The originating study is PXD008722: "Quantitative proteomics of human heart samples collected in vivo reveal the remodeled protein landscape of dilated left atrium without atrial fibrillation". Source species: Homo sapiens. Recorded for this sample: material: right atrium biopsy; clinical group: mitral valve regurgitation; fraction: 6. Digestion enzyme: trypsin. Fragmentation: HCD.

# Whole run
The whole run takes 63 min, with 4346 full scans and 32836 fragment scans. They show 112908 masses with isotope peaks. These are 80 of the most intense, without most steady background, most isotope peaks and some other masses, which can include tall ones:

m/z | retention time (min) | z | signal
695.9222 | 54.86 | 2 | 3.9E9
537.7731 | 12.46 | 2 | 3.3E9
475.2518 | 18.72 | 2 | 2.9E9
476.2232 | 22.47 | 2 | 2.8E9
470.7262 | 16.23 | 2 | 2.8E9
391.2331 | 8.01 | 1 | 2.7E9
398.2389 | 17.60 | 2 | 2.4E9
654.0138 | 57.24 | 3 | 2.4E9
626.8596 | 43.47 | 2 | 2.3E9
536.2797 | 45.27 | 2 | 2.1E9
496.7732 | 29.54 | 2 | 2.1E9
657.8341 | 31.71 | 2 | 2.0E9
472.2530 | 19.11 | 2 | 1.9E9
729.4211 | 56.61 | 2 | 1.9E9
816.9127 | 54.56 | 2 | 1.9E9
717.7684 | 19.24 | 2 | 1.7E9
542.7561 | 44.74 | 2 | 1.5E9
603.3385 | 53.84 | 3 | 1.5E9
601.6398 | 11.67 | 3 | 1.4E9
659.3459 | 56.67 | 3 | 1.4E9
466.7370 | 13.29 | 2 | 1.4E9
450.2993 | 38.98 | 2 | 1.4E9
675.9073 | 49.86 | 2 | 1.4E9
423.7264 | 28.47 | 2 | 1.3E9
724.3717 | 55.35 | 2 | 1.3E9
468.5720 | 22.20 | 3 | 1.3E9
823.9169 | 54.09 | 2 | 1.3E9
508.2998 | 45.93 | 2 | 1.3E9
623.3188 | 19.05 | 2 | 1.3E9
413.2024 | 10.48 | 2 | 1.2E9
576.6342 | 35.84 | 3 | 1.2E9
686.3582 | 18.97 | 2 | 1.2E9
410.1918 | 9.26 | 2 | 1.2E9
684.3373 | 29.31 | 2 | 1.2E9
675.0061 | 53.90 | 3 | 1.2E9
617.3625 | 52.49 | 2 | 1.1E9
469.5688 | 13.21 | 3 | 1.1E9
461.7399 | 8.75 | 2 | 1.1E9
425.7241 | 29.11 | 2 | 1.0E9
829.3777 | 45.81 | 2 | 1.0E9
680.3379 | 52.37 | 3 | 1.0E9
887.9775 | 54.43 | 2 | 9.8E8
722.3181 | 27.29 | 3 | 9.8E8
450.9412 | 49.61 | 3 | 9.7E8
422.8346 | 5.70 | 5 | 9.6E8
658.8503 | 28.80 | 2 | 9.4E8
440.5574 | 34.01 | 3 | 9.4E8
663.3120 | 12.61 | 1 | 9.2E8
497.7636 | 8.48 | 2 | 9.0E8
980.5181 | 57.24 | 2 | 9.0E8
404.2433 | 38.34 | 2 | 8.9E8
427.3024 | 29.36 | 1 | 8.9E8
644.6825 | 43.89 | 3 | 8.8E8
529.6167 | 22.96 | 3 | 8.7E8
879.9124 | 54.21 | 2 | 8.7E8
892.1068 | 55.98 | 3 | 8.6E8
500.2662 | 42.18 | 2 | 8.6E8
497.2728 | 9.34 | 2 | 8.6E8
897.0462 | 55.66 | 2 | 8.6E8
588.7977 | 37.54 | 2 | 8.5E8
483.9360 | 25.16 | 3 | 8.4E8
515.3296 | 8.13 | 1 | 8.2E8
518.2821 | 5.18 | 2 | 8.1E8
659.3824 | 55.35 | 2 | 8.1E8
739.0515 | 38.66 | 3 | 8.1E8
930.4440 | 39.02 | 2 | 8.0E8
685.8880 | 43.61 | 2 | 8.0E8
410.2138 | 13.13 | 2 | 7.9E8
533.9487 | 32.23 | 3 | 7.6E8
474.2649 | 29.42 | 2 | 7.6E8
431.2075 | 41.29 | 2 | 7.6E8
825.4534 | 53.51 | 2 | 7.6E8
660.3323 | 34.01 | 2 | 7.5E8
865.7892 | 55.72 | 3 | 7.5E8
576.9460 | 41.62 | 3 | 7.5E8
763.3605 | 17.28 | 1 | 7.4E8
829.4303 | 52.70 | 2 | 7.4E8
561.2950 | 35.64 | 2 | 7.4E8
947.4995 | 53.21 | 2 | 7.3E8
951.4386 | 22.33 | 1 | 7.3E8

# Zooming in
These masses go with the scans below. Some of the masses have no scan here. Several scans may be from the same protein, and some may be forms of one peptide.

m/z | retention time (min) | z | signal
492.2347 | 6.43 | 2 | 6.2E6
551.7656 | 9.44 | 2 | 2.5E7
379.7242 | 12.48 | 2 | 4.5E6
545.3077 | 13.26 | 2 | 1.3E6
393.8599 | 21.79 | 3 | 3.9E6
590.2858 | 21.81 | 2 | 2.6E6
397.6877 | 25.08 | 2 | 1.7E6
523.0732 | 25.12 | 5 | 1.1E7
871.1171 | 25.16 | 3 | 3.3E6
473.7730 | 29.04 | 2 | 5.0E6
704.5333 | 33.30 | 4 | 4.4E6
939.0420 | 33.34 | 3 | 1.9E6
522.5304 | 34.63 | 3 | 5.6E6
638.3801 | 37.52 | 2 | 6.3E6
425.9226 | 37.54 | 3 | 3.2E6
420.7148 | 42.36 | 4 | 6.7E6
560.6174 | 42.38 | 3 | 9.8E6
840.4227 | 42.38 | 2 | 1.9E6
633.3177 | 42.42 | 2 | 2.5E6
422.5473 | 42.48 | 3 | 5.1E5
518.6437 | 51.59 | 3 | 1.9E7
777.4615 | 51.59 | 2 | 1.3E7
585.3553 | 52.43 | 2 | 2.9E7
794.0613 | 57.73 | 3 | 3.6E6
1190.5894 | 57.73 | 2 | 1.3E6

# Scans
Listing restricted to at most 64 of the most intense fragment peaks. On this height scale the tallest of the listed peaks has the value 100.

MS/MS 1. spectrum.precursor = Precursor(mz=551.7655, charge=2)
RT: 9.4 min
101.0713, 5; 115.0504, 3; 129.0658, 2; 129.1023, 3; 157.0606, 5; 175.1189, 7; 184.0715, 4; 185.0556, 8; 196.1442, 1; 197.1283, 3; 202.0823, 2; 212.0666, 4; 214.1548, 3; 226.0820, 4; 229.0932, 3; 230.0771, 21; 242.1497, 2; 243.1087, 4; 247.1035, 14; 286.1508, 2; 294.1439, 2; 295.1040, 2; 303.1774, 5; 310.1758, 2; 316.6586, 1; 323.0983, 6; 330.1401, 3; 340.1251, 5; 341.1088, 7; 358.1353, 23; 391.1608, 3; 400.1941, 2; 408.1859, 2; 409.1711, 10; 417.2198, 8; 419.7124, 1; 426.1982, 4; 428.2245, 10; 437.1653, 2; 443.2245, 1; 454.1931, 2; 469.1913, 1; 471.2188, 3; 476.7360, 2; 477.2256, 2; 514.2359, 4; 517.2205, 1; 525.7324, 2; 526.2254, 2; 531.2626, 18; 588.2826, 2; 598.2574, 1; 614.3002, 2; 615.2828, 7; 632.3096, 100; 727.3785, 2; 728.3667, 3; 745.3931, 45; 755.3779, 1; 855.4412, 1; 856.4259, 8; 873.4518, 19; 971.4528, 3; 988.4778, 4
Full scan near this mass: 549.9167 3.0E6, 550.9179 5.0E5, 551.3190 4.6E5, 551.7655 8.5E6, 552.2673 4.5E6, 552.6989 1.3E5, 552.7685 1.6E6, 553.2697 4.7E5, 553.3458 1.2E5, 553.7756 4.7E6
Identified fragments: -
Plausible peptides: no confident match

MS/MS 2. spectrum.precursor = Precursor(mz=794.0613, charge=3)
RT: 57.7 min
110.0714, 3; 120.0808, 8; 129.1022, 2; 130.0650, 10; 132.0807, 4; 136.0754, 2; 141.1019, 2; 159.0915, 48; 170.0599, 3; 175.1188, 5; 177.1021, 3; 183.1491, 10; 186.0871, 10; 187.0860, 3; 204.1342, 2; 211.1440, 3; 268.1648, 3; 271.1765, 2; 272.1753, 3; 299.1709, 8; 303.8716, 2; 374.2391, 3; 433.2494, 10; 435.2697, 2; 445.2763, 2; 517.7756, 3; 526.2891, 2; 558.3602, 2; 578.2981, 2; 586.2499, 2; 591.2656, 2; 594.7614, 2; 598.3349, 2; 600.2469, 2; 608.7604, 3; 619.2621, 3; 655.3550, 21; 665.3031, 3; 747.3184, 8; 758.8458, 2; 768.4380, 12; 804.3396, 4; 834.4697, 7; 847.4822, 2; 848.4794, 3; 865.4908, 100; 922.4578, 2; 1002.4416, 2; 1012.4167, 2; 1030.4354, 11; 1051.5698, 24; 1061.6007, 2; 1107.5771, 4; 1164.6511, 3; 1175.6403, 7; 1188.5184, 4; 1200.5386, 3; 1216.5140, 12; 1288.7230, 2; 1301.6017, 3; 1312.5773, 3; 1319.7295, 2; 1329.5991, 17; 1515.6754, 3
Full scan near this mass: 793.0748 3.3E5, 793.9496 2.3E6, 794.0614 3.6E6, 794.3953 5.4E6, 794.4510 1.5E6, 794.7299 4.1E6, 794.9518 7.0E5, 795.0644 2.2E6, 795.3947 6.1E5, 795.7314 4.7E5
Identified fragments: Imm-H = 110.0714, Imm-F = 120.0808, Imm-Y = 136.0754, Imm-W = 159.0915, y1 = 175.1188, a2 = 177.1021, internal PI-CO = 183.1491, internal QG = 186.0871, b2-H2O = 187.0860, internal PI = 211.1440, internal PIG = 268.1648, y2-NH3 = 271.1765, y7^2 = 433.2494, y3 = 435.2697, y8-NH3^2 = 517.7756, y8^2 = 526.2891, internal PIGYF = 578.2981, a5 = 591.2656, y4 = 598.3349, b10-NH3^2 = 600.2469, b10^2 = 608.7604, b5 = 619.2621, y5 = 655.3550, b11^2 = 665.3031, b6 = 747.3184, y6 = 768.4380, b7 = 804.3396, y7 = 865.4908, a9 = 1002.4416, b9-H2O = 1012.4167, b9 = 1030.4354, y8 = 1051.5698, y9 = 1164.6511, a10 = 1188.5184, b10 = 1216.5140, a11 = 1301.6017, b11-NH3 = 1312.5773, b11 = 1329.5991, b12 = 1515.6754
Plausible peptides: {"GFNYHQGPEWLWPIGYFLR": 0.99}

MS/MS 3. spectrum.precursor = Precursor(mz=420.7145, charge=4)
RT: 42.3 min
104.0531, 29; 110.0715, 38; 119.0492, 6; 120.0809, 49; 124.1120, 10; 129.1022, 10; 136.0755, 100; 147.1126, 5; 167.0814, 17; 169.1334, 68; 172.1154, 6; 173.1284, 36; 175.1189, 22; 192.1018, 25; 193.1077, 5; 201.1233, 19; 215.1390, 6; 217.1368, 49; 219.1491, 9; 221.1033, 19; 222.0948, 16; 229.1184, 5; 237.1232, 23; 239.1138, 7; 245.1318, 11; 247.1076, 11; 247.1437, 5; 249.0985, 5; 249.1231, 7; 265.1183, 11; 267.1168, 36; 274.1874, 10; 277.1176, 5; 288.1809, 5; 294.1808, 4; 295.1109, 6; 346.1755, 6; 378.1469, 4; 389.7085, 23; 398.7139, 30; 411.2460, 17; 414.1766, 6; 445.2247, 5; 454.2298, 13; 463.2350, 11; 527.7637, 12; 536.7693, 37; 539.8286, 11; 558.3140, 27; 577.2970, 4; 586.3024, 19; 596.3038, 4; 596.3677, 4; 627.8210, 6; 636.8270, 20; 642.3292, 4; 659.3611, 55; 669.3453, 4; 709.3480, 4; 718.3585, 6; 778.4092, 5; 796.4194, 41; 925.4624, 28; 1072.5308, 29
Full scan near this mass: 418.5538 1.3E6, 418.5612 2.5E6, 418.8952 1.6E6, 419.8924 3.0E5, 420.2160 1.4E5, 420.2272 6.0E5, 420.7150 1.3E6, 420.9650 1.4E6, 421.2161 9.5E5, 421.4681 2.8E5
Identified fragments: Imm-M = 104.0531, Imm-H = 110.0715, Imm-F = 120.0809, Imm-Y = 136.0755, internal TV-CO = 173.1284, y1 = 175.1189, internal TV = 201.1233, a2 = 217.1368, internal VF-CO = 219.1491, internal HT-H2O = 221.1033, internal YT-CO = 237.1232, internal HT = 239.1138, b2 = 245.1318, internal YT-H2O = 247.1076, internal VF = 247.1437, internal TF = 249.1231, internal YT = 265.1183, internal MY-CO = 267.1168, y2 = 274.1874, internal FE = 277.1176, internal MY = 295.1109, y6-H2O^2 = 389.7085, y6^2 = 398.7139, y3 = 411.2460, internal FEH = 414.1766, y7-H2O^2 = 454.2298, y7^2 = 463.2350, y8-H2O^2 = 527.7637, y8^2 = 536.7693, y4 = 558.3140, y9-H2O^2 = 577.2970, y9^2 = 586.3024, y10-H2O^2 = 627.8210, y10^2 = 636.8270, y5-NH3 = 642.3292, y5 = 659.3611, y11-H2O^2 = 709.3480, y11^2 = 718.3585, y6-H2O = 778.4092, y6 = 796.4194, y7 = 925.4624, y8 = 1072.5308
Plausible peptides: {"IMYTVFEHTFHVR": 0.99}

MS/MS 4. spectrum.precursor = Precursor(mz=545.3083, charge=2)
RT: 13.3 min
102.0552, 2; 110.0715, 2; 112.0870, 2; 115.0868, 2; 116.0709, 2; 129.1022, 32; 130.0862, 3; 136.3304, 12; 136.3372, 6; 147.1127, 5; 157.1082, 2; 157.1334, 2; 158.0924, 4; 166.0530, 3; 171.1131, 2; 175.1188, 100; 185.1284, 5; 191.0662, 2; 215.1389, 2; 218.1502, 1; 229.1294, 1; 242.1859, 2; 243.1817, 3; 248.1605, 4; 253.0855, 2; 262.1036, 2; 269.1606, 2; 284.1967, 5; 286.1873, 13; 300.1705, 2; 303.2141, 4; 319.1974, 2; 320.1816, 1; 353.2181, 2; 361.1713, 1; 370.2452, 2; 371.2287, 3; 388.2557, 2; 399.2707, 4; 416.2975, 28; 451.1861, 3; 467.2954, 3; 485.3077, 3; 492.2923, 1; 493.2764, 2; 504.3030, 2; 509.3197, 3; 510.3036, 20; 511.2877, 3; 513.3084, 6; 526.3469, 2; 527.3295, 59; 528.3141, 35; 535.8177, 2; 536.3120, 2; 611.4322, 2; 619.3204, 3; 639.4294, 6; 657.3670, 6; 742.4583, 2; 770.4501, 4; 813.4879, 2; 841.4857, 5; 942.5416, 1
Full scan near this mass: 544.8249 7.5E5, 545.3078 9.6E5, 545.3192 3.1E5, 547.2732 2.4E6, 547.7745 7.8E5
Identified fragments: -
Plausible peptides: none found
Part of the spectrum fits: RTAAVSAIATK/2 at m/z 544.82, with y1 = 147.1127, y2 = 248.1605, y3 = 319.1974, b7 = 657.3670, b8 = 770.4501, b9 = 841.4857, b10 = 942.5416

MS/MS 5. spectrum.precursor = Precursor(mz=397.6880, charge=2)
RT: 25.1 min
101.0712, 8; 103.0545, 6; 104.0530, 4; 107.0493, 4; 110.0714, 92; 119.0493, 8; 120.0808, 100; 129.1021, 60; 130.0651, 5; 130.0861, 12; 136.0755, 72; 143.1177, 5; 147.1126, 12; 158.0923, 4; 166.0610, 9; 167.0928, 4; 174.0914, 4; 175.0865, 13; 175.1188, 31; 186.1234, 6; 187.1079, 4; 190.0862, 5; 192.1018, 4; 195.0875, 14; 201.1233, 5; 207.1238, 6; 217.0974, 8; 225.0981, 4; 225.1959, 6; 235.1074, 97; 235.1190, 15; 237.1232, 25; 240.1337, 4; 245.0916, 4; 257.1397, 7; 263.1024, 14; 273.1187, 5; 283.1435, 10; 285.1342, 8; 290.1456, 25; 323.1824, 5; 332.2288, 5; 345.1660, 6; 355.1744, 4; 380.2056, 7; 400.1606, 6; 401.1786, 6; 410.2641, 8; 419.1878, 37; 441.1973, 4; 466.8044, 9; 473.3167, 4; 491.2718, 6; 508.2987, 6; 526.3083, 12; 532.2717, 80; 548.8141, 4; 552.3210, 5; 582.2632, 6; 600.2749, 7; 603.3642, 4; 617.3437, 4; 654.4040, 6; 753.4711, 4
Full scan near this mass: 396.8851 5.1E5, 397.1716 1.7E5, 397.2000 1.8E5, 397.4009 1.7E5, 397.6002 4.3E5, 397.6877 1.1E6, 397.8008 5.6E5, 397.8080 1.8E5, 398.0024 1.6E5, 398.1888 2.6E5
Identified fragments: -
Plausible peptides: unknown

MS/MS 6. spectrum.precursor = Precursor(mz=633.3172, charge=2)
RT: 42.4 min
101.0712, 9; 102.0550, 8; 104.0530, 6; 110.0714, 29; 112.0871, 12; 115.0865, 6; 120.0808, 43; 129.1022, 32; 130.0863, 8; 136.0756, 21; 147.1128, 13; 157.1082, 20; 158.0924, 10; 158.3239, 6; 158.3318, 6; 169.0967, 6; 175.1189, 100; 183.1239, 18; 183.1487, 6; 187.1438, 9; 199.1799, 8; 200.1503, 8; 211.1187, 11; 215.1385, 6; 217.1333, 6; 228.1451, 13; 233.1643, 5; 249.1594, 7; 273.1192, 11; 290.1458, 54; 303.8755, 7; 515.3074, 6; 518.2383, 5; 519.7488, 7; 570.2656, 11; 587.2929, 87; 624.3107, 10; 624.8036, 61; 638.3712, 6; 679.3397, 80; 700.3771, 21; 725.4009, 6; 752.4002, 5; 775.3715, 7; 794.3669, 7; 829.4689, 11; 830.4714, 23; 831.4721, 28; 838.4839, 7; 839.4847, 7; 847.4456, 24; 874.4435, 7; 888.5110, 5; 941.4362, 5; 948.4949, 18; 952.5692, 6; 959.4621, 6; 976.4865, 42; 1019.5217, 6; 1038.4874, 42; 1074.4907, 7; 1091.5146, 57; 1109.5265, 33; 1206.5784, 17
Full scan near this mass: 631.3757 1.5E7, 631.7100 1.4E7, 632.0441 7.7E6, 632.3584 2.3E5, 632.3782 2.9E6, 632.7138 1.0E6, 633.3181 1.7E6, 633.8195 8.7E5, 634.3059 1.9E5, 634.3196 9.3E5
Identified fragments: Imm-E = 102.0550, Imm-R-NH3 = 112.0871, Imm-F = 120.0808, y1-H2O = 157.1082, y1-NH3 = 158.0924, internal AP = 169.0967, y1 = 175.1189, a2 = 200.1503, b2-NH3 = 211.1187, b2 = 228.1451, y2-NH3 = 273.1192, y2 = 290.1458, y8^2 = 519.7488, b5-NH3 = 570.2656, b5 = 587.2929, precursor-H2O^2 = 624.3107, precursor-NH3^2 = 624.8036, y5 = 679.3397, b6 = 700.3771, y6 = 794.3669, b7 = 847.4456, y7 = 941.4362, a8 = 948.4949, b8-NH3 = 959.4621, b8 = 976.4865, y8 = 1038.4874, b9-NH3 = 1074.4907, b9 = 1091.5146, y9 = 1109.5265
Plausible peptides: {"RAPFDLFEN[+0.9840]R": 0.99}

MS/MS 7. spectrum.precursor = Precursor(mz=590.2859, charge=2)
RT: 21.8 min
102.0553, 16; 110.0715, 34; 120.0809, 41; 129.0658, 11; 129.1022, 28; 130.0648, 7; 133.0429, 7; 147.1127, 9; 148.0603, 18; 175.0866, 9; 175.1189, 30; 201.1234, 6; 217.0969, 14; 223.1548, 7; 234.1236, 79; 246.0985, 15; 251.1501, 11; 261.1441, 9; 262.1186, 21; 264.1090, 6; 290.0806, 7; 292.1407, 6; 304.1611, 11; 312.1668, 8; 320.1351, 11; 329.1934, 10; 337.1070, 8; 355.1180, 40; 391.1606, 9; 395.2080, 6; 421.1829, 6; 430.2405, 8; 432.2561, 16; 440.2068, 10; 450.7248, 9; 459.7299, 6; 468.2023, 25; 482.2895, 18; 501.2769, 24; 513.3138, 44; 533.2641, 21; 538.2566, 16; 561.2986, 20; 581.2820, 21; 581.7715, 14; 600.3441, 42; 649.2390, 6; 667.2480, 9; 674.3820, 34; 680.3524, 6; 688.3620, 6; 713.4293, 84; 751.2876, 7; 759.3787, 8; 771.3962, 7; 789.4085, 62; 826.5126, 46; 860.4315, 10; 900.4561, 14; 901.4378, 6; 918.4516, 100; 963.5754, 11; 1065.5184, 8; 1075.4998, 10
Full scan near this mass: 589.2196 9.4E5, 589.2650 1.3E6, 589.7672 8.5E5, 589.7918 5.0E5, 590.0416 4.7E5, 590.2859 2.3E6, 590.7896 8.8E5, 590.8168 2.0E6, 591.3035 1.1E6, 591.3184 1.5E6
Identified fragments: Imm-E = 102.0553, Imm-F = 120.0809, y1 = 175.1189, a2 = 234.1236, b2 = 262.1186, y2 = 304.1611, b3 = 391.1606, y6^2 = 395.2080, y3 = 432.2561, y7-H2O^2 = 450.7248, y7^2 = 459.7299, y8^2 = 533.2641, y4 = 561.2986, precursor-H2O^2 = 581.2820, precursor-NH3^2 = 581.7715, y5 = 674.3820, y6-H2O = 771.3962, y6 = 789.4085, y7 = 918.4516, y8 = 1065.5184
Plausible peptides: {"NFEDLEKER": 0.99}

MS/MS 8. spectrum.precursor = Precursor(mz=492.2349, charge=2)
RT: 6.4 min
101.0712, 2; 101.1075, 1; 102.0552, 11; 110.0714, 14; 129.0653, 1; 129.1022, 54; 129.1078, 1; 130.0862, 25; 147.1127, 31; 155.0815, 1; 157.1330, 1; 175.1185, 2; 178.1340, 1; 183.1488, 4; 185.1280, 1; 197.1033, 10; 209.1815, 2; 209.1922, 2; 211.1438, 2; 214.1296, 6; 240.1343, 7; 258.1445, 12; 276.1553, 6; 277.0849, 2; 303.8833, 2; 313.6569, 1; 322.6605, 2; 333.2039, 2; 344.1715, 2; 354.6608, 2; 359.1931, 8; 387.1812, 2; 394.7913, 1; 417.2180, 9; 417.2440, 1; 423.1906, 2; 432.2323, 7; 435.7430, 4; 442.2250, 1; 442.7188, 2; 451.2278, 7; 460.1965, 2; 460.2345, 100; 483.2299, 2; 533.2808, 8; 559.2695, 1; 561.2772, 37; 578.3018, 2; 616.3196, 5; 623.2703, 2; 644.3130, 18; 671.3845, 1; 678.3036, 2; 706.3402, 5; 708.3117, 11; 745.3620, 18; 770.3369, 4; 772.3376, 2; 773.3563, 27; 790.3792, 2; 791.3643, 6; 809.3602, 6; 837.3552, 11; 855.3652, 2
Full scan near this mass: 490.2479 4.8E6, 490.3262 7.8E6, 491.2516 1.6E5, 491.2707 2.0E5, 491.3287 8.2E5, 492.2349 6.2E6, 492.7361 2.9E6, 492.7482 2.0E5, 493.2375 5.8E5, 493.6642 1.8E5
Identified fragments: Imm-K = 101.1075, Imm-E = 102.0552, y1-H2O = 129.1022, y1-NH3 = 130.0862, y1 = 147.1127, b2-NH3 = 197.1033, b2 = 214.1296, y2-H2O = 258.1445, y2 = 276.1553, a3 = 333.2039, b3-NH3 = 344.1715, b6^2 = 354.6608, y3-CH4SO = 359.1931, y3 = 423.1906, b4 = 432.2323, precursor-CH4SO^2 = 460.2345, precursor-H2O^2 = 483.2299, a5 = 533.2808, y5-CH4SO = 559.2695, b5 = 561.2772, y5 = 623.2703, b6-CH4SO = 644.3130, y6-CH4SO = 706.3402, b6 = 708.3117, y6 = 770.3369, b7-CH4SO = 773.3563, a7 = 809.3602, b7 = 837.3552
Plausible peptides: {"GRFAEM[+15.9949]EK": 0.99}

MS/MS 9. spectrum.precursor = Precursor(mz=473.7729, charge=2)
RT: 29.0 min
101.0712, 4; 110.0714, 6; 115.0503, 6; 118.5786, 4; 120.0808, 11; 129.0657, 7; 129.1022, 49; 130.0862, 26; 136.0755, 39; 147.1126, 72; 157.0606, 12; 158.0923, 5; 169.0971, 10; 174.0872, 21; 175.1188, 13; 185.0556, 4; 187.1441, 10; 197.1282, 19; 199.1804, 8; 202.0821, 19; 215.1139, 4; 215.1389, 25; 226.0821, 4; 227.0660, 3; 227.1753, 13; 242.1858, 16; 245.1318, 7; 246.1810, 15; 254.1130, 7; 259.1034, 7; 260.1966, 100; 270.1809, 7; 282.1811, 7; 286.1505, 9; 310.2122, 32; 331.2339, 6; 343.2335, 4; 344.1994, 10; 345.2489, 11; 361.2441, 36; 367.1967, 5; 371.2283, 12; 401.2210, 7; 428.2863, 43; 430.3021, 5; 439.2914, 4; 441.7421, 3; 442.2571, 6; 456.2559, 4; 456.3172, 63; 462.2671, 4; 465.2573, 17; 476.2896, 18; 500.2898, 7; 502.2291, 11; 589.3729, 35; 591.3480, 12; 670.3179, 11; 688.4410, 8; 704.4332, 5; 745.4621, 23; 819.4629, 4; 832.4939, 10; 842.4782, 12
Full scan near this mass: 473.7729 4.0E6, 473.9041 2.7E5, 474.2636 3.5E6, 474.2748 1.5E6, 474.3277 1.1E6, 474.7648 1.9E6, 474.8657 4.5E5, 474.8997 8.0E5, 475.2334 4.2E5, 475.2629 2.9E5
Identified fragments: y1-H2O = 129.1022, y1-NH3 = 130.0862, y1 = 147.1126, a2 = 174.0872, b2-NH3 = 185.0556, b2 = 202.0821, y2 = 246.1810, b3 = 259.1034, internal GVL = 270.1809, internal VLM = 344.1994, y3 = 345.2489, internal GVLM = 401.2210, precursor-NH3^2 = 465.2573, y4 = 476.2896, y5 = 589.3729, y6 = 688.4410, y7 = 745.4621, y8 = 832.4939
Plausible peptides: {"NSGVLMVVK": 0.99}
Likely interfering peptide: QDLYPALK/2 at m/z 474.26, with y2 = 260.1966, y3 = 331.2339, y4 = 428.2863, y5 = 591.3480, y6 = 704.4332, y7 = 819.4629

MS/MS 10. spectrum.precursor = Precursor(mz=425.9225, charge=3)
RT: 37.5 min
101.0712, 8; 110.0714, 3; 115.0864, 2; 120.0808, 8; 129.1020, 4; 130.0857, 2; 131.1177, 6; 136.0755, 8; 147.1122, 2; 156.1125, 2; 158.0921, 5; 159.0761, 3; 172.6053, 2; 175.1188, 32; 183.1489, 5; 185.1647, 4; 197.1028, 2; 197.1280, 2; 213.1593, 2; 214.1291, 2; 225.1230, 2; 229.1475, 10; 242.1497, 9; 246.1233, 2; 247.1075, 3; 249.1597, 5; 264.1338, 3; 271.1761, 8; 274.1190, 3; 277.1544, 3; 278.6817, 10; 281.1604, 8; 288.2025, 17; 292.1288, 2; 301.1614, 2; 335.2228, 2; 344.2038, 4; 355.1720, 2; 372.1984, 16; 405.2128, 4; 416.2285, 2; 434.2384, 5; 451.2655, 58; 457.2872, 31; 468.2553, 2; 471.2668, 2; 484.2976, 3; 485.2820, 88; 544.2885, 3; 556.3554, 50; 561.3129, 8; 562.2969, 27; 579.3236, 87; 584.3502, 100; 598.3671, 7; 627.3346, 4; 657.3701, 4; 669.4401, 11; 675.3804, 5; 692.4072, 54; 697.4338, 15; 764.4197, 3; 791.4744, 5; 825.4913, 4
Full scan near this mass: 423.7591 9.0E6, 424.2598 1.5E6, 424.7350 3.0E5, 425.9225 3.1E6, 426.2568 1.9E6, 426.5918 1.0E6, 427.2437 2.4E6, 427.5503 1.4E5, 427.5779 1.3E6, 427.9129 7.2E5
Identified fragments: Imm-Q = 101.0712, Imm-Y = 136.0755, y1-NH3 = 158.0921, internal SA = 159.0761, y1 = 175.1188, internal LV-CO = 185.1647, b2-NH3 = 197.1028, internal LV = 213.1593, b2 = 214.1291, internal LQ = 242.1497, internal YL-CO = 249.1597, internal QY-CO = 264.1338, y2-NH3 = 271.1761, internal YL = 277.1544, y2 = 288.2025, internal QY = 292.1288, b3 = 301.1614, a4 = 344.2038, b4-NH3 = 355.1720, b4 = 372.1984, internal LQY = 405.2128, y3-NH3 = 434.2384, y3 = 451.2655, a5 = 457.2872, b5-NH3 = 468.2553, b5 = 485.2820, a6 = 556.3554, y4-H2O = 561.3129, y4-NH3 = 562.2969, y4 = 579.3236, b6 = 584.3502, a7 = 669.4401, y5-NH3 = 675.3804, y5 = 692.4072, b7 = 697.4338, y6 = 791.4744, b8 = 825.4913
Plausible peptides: {"GRSALVLQYLR": 0.99}

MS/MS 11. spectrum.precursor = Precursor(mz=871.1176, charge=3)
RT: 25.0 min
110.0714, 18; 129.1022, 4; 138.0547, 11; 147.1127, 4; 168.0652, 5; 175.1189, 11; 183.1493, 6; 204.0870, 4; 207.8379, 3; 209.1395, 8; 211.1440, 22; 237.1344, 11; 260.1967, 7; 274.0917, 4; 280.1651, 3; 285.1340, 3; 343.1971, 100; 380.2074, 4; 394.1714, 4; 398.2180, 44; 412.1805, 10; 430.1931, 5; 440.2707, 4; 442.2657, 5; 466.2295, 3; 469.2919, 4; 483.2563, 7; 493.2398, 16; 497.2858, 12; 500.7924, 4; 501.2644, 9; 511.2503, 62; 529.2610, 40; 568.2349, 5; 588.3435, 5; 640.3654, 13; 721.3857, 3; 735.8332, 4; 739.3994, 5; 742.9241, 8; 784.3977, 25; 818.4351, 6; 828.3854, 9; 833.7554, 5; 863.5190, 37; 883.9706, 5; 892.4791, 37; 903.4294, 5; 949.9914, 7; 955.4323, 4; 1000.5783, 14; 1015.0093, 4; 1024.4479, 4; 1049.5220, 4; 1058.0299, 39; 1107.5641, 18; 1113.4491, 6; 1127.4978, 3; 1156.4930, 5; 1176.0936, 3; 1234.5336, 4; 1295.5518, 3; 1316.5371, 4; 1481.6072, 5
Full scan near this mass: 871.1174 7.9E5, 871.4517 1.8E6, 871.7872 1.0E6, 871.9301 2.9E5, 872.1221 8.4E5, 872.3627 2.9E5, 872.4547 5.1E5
Identified fragments: Imm-H = 110.0714, y1 = 175.1189, b3-H2O = 380.2074, b3 = 398.2180, internal SDLN = 430.1931, y3 = 440.2707, a4 = 469.2919, b4 = 497.2858, y8^2 = 500.7924, y12^2 = 742.9241, y20^3 = 784.3977, b7 = 828.3854, y7 = 863.5190, y15-NH3^2 = 883.9706, y15^2 = 892.4791, y16^2 = 949.9914, y8 = 1000.5783, y18-NH3^2 = 1049.5220, y18^2 = 1058.0299, y19^2 = 1107.5641, b10 = 1127.4978, y20^2 = 1176.0936
Plausible peptides: {"LFHVSEDPSDLNEKHPNLVHKR": 0.90}

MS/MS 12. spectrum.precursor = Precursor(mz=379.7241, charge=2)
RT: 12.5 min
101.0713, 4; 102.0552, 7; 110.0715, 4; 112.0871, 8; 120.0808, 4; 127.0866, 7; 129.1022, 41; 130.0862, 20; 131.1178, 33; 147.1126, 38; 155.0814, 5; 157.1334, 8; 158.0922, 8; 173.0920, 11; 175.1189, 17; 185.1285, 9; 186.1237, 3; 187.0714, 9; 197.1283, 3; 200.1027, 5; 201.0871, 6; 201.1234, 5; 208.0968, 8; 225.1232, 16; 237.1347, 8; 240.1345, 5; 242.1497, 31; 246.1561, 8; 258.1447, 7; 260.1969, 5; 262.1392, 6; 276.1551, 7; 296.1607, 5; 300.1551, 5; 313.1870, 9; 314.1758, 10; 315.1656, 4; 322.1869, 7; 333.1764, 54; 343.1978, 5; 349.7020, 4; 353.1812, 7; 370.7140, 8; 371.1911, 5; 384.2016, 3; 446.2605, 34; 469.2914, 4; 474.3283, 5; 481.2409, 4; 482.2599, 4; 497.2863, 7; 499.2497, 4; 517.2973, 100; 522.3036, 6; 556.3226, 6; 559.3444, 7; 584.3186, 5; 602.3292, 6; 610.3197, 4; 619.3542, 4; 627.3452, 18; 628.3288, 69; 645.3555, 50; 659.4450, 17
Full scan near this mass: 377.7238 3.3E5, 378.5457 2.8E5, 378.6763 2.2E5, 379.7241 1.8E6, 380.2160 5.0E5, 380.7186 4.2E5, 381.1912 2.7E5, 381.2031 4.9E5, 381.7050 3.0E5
Identified fragments: Imm-Q = 101.0713, Imm-E = 102.0552, y1-H2O = 129.1022, y1-NH3 = 130.0862, y1 = 147.1126, internal AL-CO = 157.1334, internal AL = 185.1285, internal GE = 187.0714, internal QA = 200.1027, b2-NH3 = 225.1232, b2 = 242.1497, y2-H2O = 258.1447, y2 = 276.1551, b3-NH3 = 296.1607, internal LGE = 300.1551, b3 = 313.1870, y6-H2O^2 = 314.1758, y3-H2O = 315.1656, y3 = 333.1764, precursor-H2O^2 = 370.7140, internal ALGE = 371.1911, y4 = 446.2605, y5 = 517.2973, y6-H2O = 627.3452, y6-NH3 = 628.3288, y6 = 645.3555
Plausible peptides: {"IQALGEK": 0.99}

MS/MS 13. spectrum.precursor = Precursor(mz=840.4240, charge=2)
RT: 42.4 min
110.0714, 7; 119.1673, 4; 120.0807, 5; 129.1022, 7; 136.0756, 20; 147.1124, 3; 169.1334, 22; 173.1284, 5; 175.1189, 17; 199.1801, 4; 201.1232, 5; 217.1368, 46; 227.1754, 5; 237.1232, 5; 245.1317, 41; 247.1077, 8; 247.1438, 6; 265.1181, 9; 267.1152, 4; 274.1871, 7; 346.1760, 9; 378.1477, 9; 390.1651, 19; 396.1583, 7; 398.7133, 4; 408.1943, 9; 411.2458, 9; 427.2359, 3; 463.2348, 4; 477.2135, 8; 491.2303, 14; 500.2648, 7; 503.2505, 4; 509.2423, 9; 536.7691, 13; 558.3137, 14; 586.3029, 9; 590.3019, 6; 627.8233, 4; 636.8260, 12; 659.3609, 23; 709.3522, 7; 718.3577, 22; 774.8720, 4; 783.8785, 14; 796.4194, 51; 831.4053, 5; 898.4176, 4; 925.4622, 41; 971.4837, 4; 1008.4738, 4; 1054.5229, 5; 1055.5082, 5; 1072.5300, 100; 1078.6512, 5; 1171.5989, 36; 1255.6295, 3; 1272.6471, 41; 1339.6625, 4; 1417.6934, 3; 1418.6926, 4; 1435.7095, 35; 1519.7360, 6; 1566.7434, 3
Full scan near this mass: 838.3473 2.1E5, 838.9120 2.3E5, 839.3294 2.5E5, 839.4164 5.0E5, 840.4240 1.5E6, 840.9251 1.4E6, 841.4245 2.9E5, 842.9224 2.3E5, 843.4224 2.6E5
The same neutral mass as scan 3, in a different charge state and at about the same time. Shared peaks include that scan's y6^2, y7, y7^2, y8, y8^2, y9^2, y10^2 and y11^2.
Identified fragments: Imm-H = 110.0714, Imm-F = 120.0807, Imm-Y = 136.0756, internal TV-CO = 173.1284, y1 = 175.1189, internal TV = 201.1232, a2 = 217.1368, internal YT-CO = 237.1232, b2 = 245.1317, internal YT-H2O = 247.1077, internal VF = 247.1438, internal YT = 265.1181, y2 = 274.1871, internal MYT-H2O = 378.1477, internal MYT = 396.1583, y6^2 = 398.7133, b3 = 408.1943, y3 = 411.2458, y7^2 = 463.2348, b4-H2O = 491.2303, b4 = 509.2423, y8^2 = 536.7691, y4 = 558.3137, y9^2 = 586.3029, b5-H2O = 590.3019, y10-H2O^2 = 627.8233, y10^2 = 636.8260, y5 = 659.3609, y11-H2O^2 = 709.3522, y11^2 = 718.3577, y12-H2O^2 = 774.8720, y12^2 = 783.8785, y6 = 796.4194, y7 = 925.4622, y8-H2O = 1054.5229, y8-NH3 = 1055.5082, y8 = 1072.5300, y9 = 1171.5989, y10-NH3 = 1255.6295, y10 = 1272.6471, y11-H2O = 1417.6934, y11-NH3 = 1418.6926, y11 = 1435.7095, y12 = 1566.7434
Plausible peptides: {"IMYTVFEHTFHVR": 0.99}

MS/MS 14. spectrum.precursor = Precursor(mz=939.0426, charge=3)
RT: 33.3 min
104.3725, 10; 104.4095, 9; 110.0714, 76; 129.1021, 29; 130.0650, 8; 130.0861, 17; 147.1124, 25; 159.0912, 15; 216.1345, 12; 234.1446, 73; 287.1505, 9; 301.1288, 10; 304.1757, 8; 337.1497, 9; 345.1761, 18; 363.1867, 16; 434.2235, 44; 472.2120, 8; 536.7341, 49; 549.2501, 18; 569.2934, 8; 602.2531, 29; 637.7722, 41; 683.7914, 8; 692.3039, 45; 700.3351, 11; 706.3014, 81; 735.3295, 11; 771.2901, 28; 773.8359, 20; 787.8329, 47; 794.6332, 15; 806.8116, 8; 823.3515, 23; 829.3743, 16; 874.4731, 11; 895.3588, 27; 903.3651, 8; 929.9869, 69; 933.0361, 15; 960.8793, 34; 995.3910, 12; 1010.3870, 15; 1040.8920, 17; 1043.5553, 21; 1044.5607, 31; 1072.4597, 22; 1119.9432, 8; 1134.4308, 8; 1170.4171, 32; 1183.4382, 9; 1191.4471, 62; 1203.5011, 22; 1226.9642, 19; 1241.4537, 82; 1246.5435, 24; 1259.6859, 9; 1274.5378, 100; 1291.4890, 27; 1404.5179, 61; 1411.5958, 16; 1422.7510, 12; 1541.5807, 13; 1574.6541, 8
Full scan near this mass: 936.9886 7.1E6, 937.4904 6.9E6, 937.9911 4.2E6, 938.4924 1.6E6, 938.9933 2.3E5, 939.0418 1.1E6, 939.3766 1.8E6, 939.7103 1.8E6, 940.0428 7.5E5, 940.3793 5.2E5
Identified fragments: Imm-H = 110.0714, y1-H2O = 129.1021, y1-NH3 = 130.0861, y1 = 147.1124, Imm-W = 159.0912, y2-H2O = 216.1345, y2 = 234.1446, b2-NH3 = 287.1505, internal HY = 301.1288, b2 = 304.1757, y3-H2O = 345.1761, y3 = 363.1867, y4 = 434.2235, b7^2 = 472.2120, b8^2 = 536.7341, y5 = 549.2501, b4 = 569.2934, b9^2 = 602.2531, b10^2 = 637.7722, b5 = 700.3351, b11^2 = 706.3014, y6 = 735.3295, y12^2 = 771.2901, b12^2 = 787.8329, y13^2 = 806.8116, b13^2 = 823.3515, b6 = 829.3743, y7 = 895.3588, b14^2 = 903.3651, precursor-H2O^3 = 933.0361, b15^2 = 960.8793, y8 = 1010.3870, b16^2 = 1040.8920, b8 = 1072.4597, y9 = 1170.4171, y19-H2O^2 = 1183.4382, b18^2 = 1191.4471, b9 = 1203.5011, b19^2 = 1226.9642, y10 = 1241.4537, a10 = 1246.5435, b10 = 1274.5378, b20^2 = 1291.4890, y11 = 1404.5179, b11 = 1411.5958, y12 = 1541.5807, b12 = 1574.6541
Plausible peptides: {"FRQHMENEMAHYAC[+57.0215]DC[+57.0215]WDAESK": 0.99}

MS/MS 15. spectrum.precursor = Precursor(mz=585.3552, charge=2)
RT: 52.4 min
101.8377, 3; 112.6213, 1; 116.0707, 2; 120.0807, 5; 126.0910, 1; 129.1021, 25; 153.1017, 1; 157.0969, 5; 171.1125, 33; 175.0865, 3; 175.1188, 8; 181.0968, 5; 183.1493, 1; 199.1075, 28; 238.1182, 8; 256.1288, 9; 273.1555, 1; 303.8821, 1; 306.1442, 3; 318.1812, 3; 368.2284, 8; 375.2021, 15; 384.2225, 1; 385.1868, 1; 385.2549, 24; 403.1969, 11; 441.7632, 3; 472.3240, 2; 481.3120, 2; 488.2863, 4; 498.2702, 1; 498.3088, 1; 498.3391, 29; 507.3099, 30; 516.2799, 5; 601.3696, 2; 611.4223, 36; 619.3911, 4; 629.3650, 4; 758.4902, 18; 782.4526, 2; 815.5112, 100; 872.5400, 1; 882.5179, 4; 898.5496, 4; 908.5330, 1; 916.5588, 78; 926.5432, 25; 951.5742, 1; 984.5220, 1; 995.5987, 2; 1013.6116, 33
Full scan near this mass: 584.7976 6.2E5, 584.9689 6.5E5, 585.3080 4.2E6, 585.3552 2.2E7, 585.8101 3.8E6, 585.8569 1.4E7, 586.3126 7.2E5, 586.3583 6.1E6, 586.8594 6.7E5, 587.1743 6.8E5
Identified fragments: Imm-F = 120.0807, a2 = 129.1021, b2 = 157.0969, internal PT-CO = 171.1125, y1 = 175.1188, internal PT-H2O = 181.0968, internal PT = 199.1075, internal PTG-H2O = 238.1182, internal PTG = 256.1288, internal TGF = 306.1442, internal GFI = 318.1812, y3-NH3 = 368.2284, y3 = 385.2549, internal PTGF = 403.1969, y4-NH3 = 481.3120, y9-H2O^2 = 498.3088, y4 = 498.3391, y9^2 = 507.3099, internal PTGFI = 516.2799, y5 = 611.4223, internal PTGFIL = 629.3650, y6 = 758.4902, y7 = 815.5112, y8-H2O = 898.5496, y8 = 916.5588, b10 = 995.5987, y9 = 1013.6116
Plausible peptides: {"GVPTGFILPIR": 0.99}

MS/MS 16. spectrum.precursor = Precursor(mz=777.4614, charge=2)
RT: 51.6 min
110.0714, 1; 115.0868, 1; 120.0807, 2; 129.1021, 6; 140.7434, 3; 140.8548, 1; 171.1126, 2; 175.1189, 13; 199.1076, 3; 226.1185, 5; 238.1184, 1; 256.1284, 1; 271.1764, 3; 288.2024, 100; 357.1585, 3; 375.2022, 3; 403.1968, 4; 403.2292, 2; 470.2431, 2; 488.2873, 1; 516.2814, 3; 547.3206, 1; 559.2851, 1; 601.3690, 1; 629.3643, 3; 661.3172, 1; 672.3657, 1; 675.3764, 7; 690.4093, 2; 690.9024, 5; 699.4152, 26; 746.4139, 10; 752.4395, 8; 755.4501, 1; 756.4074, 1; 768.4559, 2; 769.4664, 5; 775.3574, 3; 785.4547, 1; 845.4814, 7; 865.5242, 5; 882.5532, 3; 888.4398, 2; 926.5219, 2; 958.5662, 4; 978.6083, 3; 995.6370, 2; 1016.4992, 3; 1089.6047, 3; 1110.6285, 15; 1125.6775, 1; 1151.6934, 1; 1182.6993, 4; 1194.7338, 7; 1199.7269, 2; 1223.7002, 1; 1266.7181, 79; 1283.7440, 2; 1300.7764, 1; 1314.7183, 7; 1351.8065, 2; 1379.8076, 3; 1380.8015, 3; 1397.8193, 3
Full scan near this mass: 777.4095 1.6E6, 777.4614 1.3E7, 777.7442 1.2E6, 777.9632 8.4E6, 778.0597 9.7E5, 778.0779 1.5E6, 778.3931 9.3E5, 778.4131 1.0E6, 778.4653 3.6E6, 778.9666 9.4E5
Relative to scan 15, the neutral mass is about 384.21 Da heavier. The peaks in common include that scan's y1. Moved by the same mass: that scan's b10 to 1379.8076 (b13 here), y3 to 769.4664 (y6 here), y4 to 882.5532 (y7 here), y5 to 995.6370 (y8 here), y7 to 1199.7269 (y10 here).
Identified fragments: Imm-F = 120.0807, a2 = 129.1021, internal PT-CO = 171.1126, y1 = 175.1189, internal PT = 199.1076, internal PTG-H2O = 238.1184, internal PTG = 256.1284, y2-NH3 = 271.1764, y2 = 288.2024, internal PTGF = 403.1968, y3 = 403.2292, internal PTGFI = 516.2814, b6 = 559.2851, internal PTGFIL = 629.3643, b7 = 672.3657, b13^2 = 690.4093, y12-NH3^2 = 690.9024, y12^2 = 699.4152, y6-NH3 = 752.4395, precursor-H2O^2 = 768.4559, y6 = 769.4664, b8 = 785.4547, y7-NH3 = 865.5242, y7 = 882.5532, y8-NH3 = 978.6083, y8 = 995.6370, y9-NH3 = 1125.6775, b11 = 1151.6934, y10-NH3 = 1182.6993, y10 = 1199.7269, b12 = 1266.7181, y11-NH3 = 1283.7440, y11 = 1300.7764, a13 = 1351.8065, b13 = 1379.8076, y12-NH3 = 1380.8015, y12 = 1397.8193
Plausible peptides: {"GVPTGFILPIRDIR": 0.99}

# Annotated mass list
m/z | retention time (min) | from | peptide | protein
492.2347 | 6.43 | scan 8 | GRFAEM[+15.9949]EK | NEXN
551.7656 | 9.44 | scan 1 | unknown | -
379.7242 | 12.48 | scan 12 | IQALGEK | FSD2
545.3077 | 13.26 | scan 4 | unknown | -
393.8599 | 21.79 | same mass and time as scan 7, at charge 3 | NFEDLEKER | NEXN
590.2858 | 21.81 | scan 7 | NFEDLEKER | NEXN
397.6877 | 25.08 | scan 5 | unknown | -
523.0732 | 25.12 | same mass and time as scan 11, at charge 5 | LFHVSEDPSDLNEKHPNLVHKR | AGL
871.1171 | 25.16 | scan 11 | LFHVSEDPSDLNEKHPNLVHKR | AGL
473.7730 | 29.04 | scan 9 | NSGVLMVVK | CMC1
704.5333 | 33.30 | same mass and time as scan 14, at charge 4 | FRQHMENEMAHYAC[+57.0215]DC[+57.0215]WDAESK | GARS1
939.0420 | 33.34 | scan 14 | FRQHMENEMAHYAC[+57.0215]DC[+57.0215]WDAESK | GARS1
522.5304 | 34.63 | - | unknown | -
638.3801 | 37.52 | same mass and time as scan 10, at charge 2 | GRSALVLQYLR | F9
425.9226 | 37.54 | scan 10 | GRSALVLQYLR | F9
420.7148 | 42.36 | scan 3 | IMYTVFEHTFHVR | GARS1
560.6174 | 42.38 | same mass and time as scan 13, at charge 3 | IMYTVFEHTFHVR | GARS1
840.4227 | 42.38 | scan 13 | IMYTVFEHTFHVR | GARS1
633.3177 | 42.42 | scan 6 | RAPFDLFEN[+0.9840]R | HSP90AA1
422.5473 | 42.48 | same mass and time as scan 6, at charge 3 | RAPFDLFEN[+0.9840]R | HSP90AA1
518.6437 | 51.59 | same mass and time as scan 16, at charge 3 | GVPTGFILPIRDIR | MTHFD1
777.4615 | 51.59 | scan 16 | GVPTGFILPIRDIR | MTHFD1
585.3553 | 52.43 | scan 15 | GVPTGFILPIR | MTHFD1
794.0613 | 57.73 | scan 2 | GFNYHQGPEWLWPIGYFLR | AGL
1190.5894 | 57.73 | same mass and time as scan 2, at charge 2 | GFNYHQGPEWLWPIGYFLR | AGL

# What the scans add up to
- Scans 2 and 11: 2 peptides of Glycogen debranching enzyme (AGL, P35573). These scans cover residues 1338-1359 and 1442-1460 of its 1532 residues.
- Scans 3, 13 and 14: 2 peptides of Glycine--tRNA ligase (GARS1, P41250). These scans cover residues 429-450 and 584-596 of its 739 residues.
- Scans 7 and 8: 2 peptides of Nexilin (NEXN, Q0ZGT2). These scans cover residues 104-111 and 188-196 of its 675 residues.
- Scans 15 and 16: 2 peptides of C-1-tetrahydrofolate synthase, cytoplasmic (MTHFD1, P11586). These scans cover residues 879-892 of its 935 residues.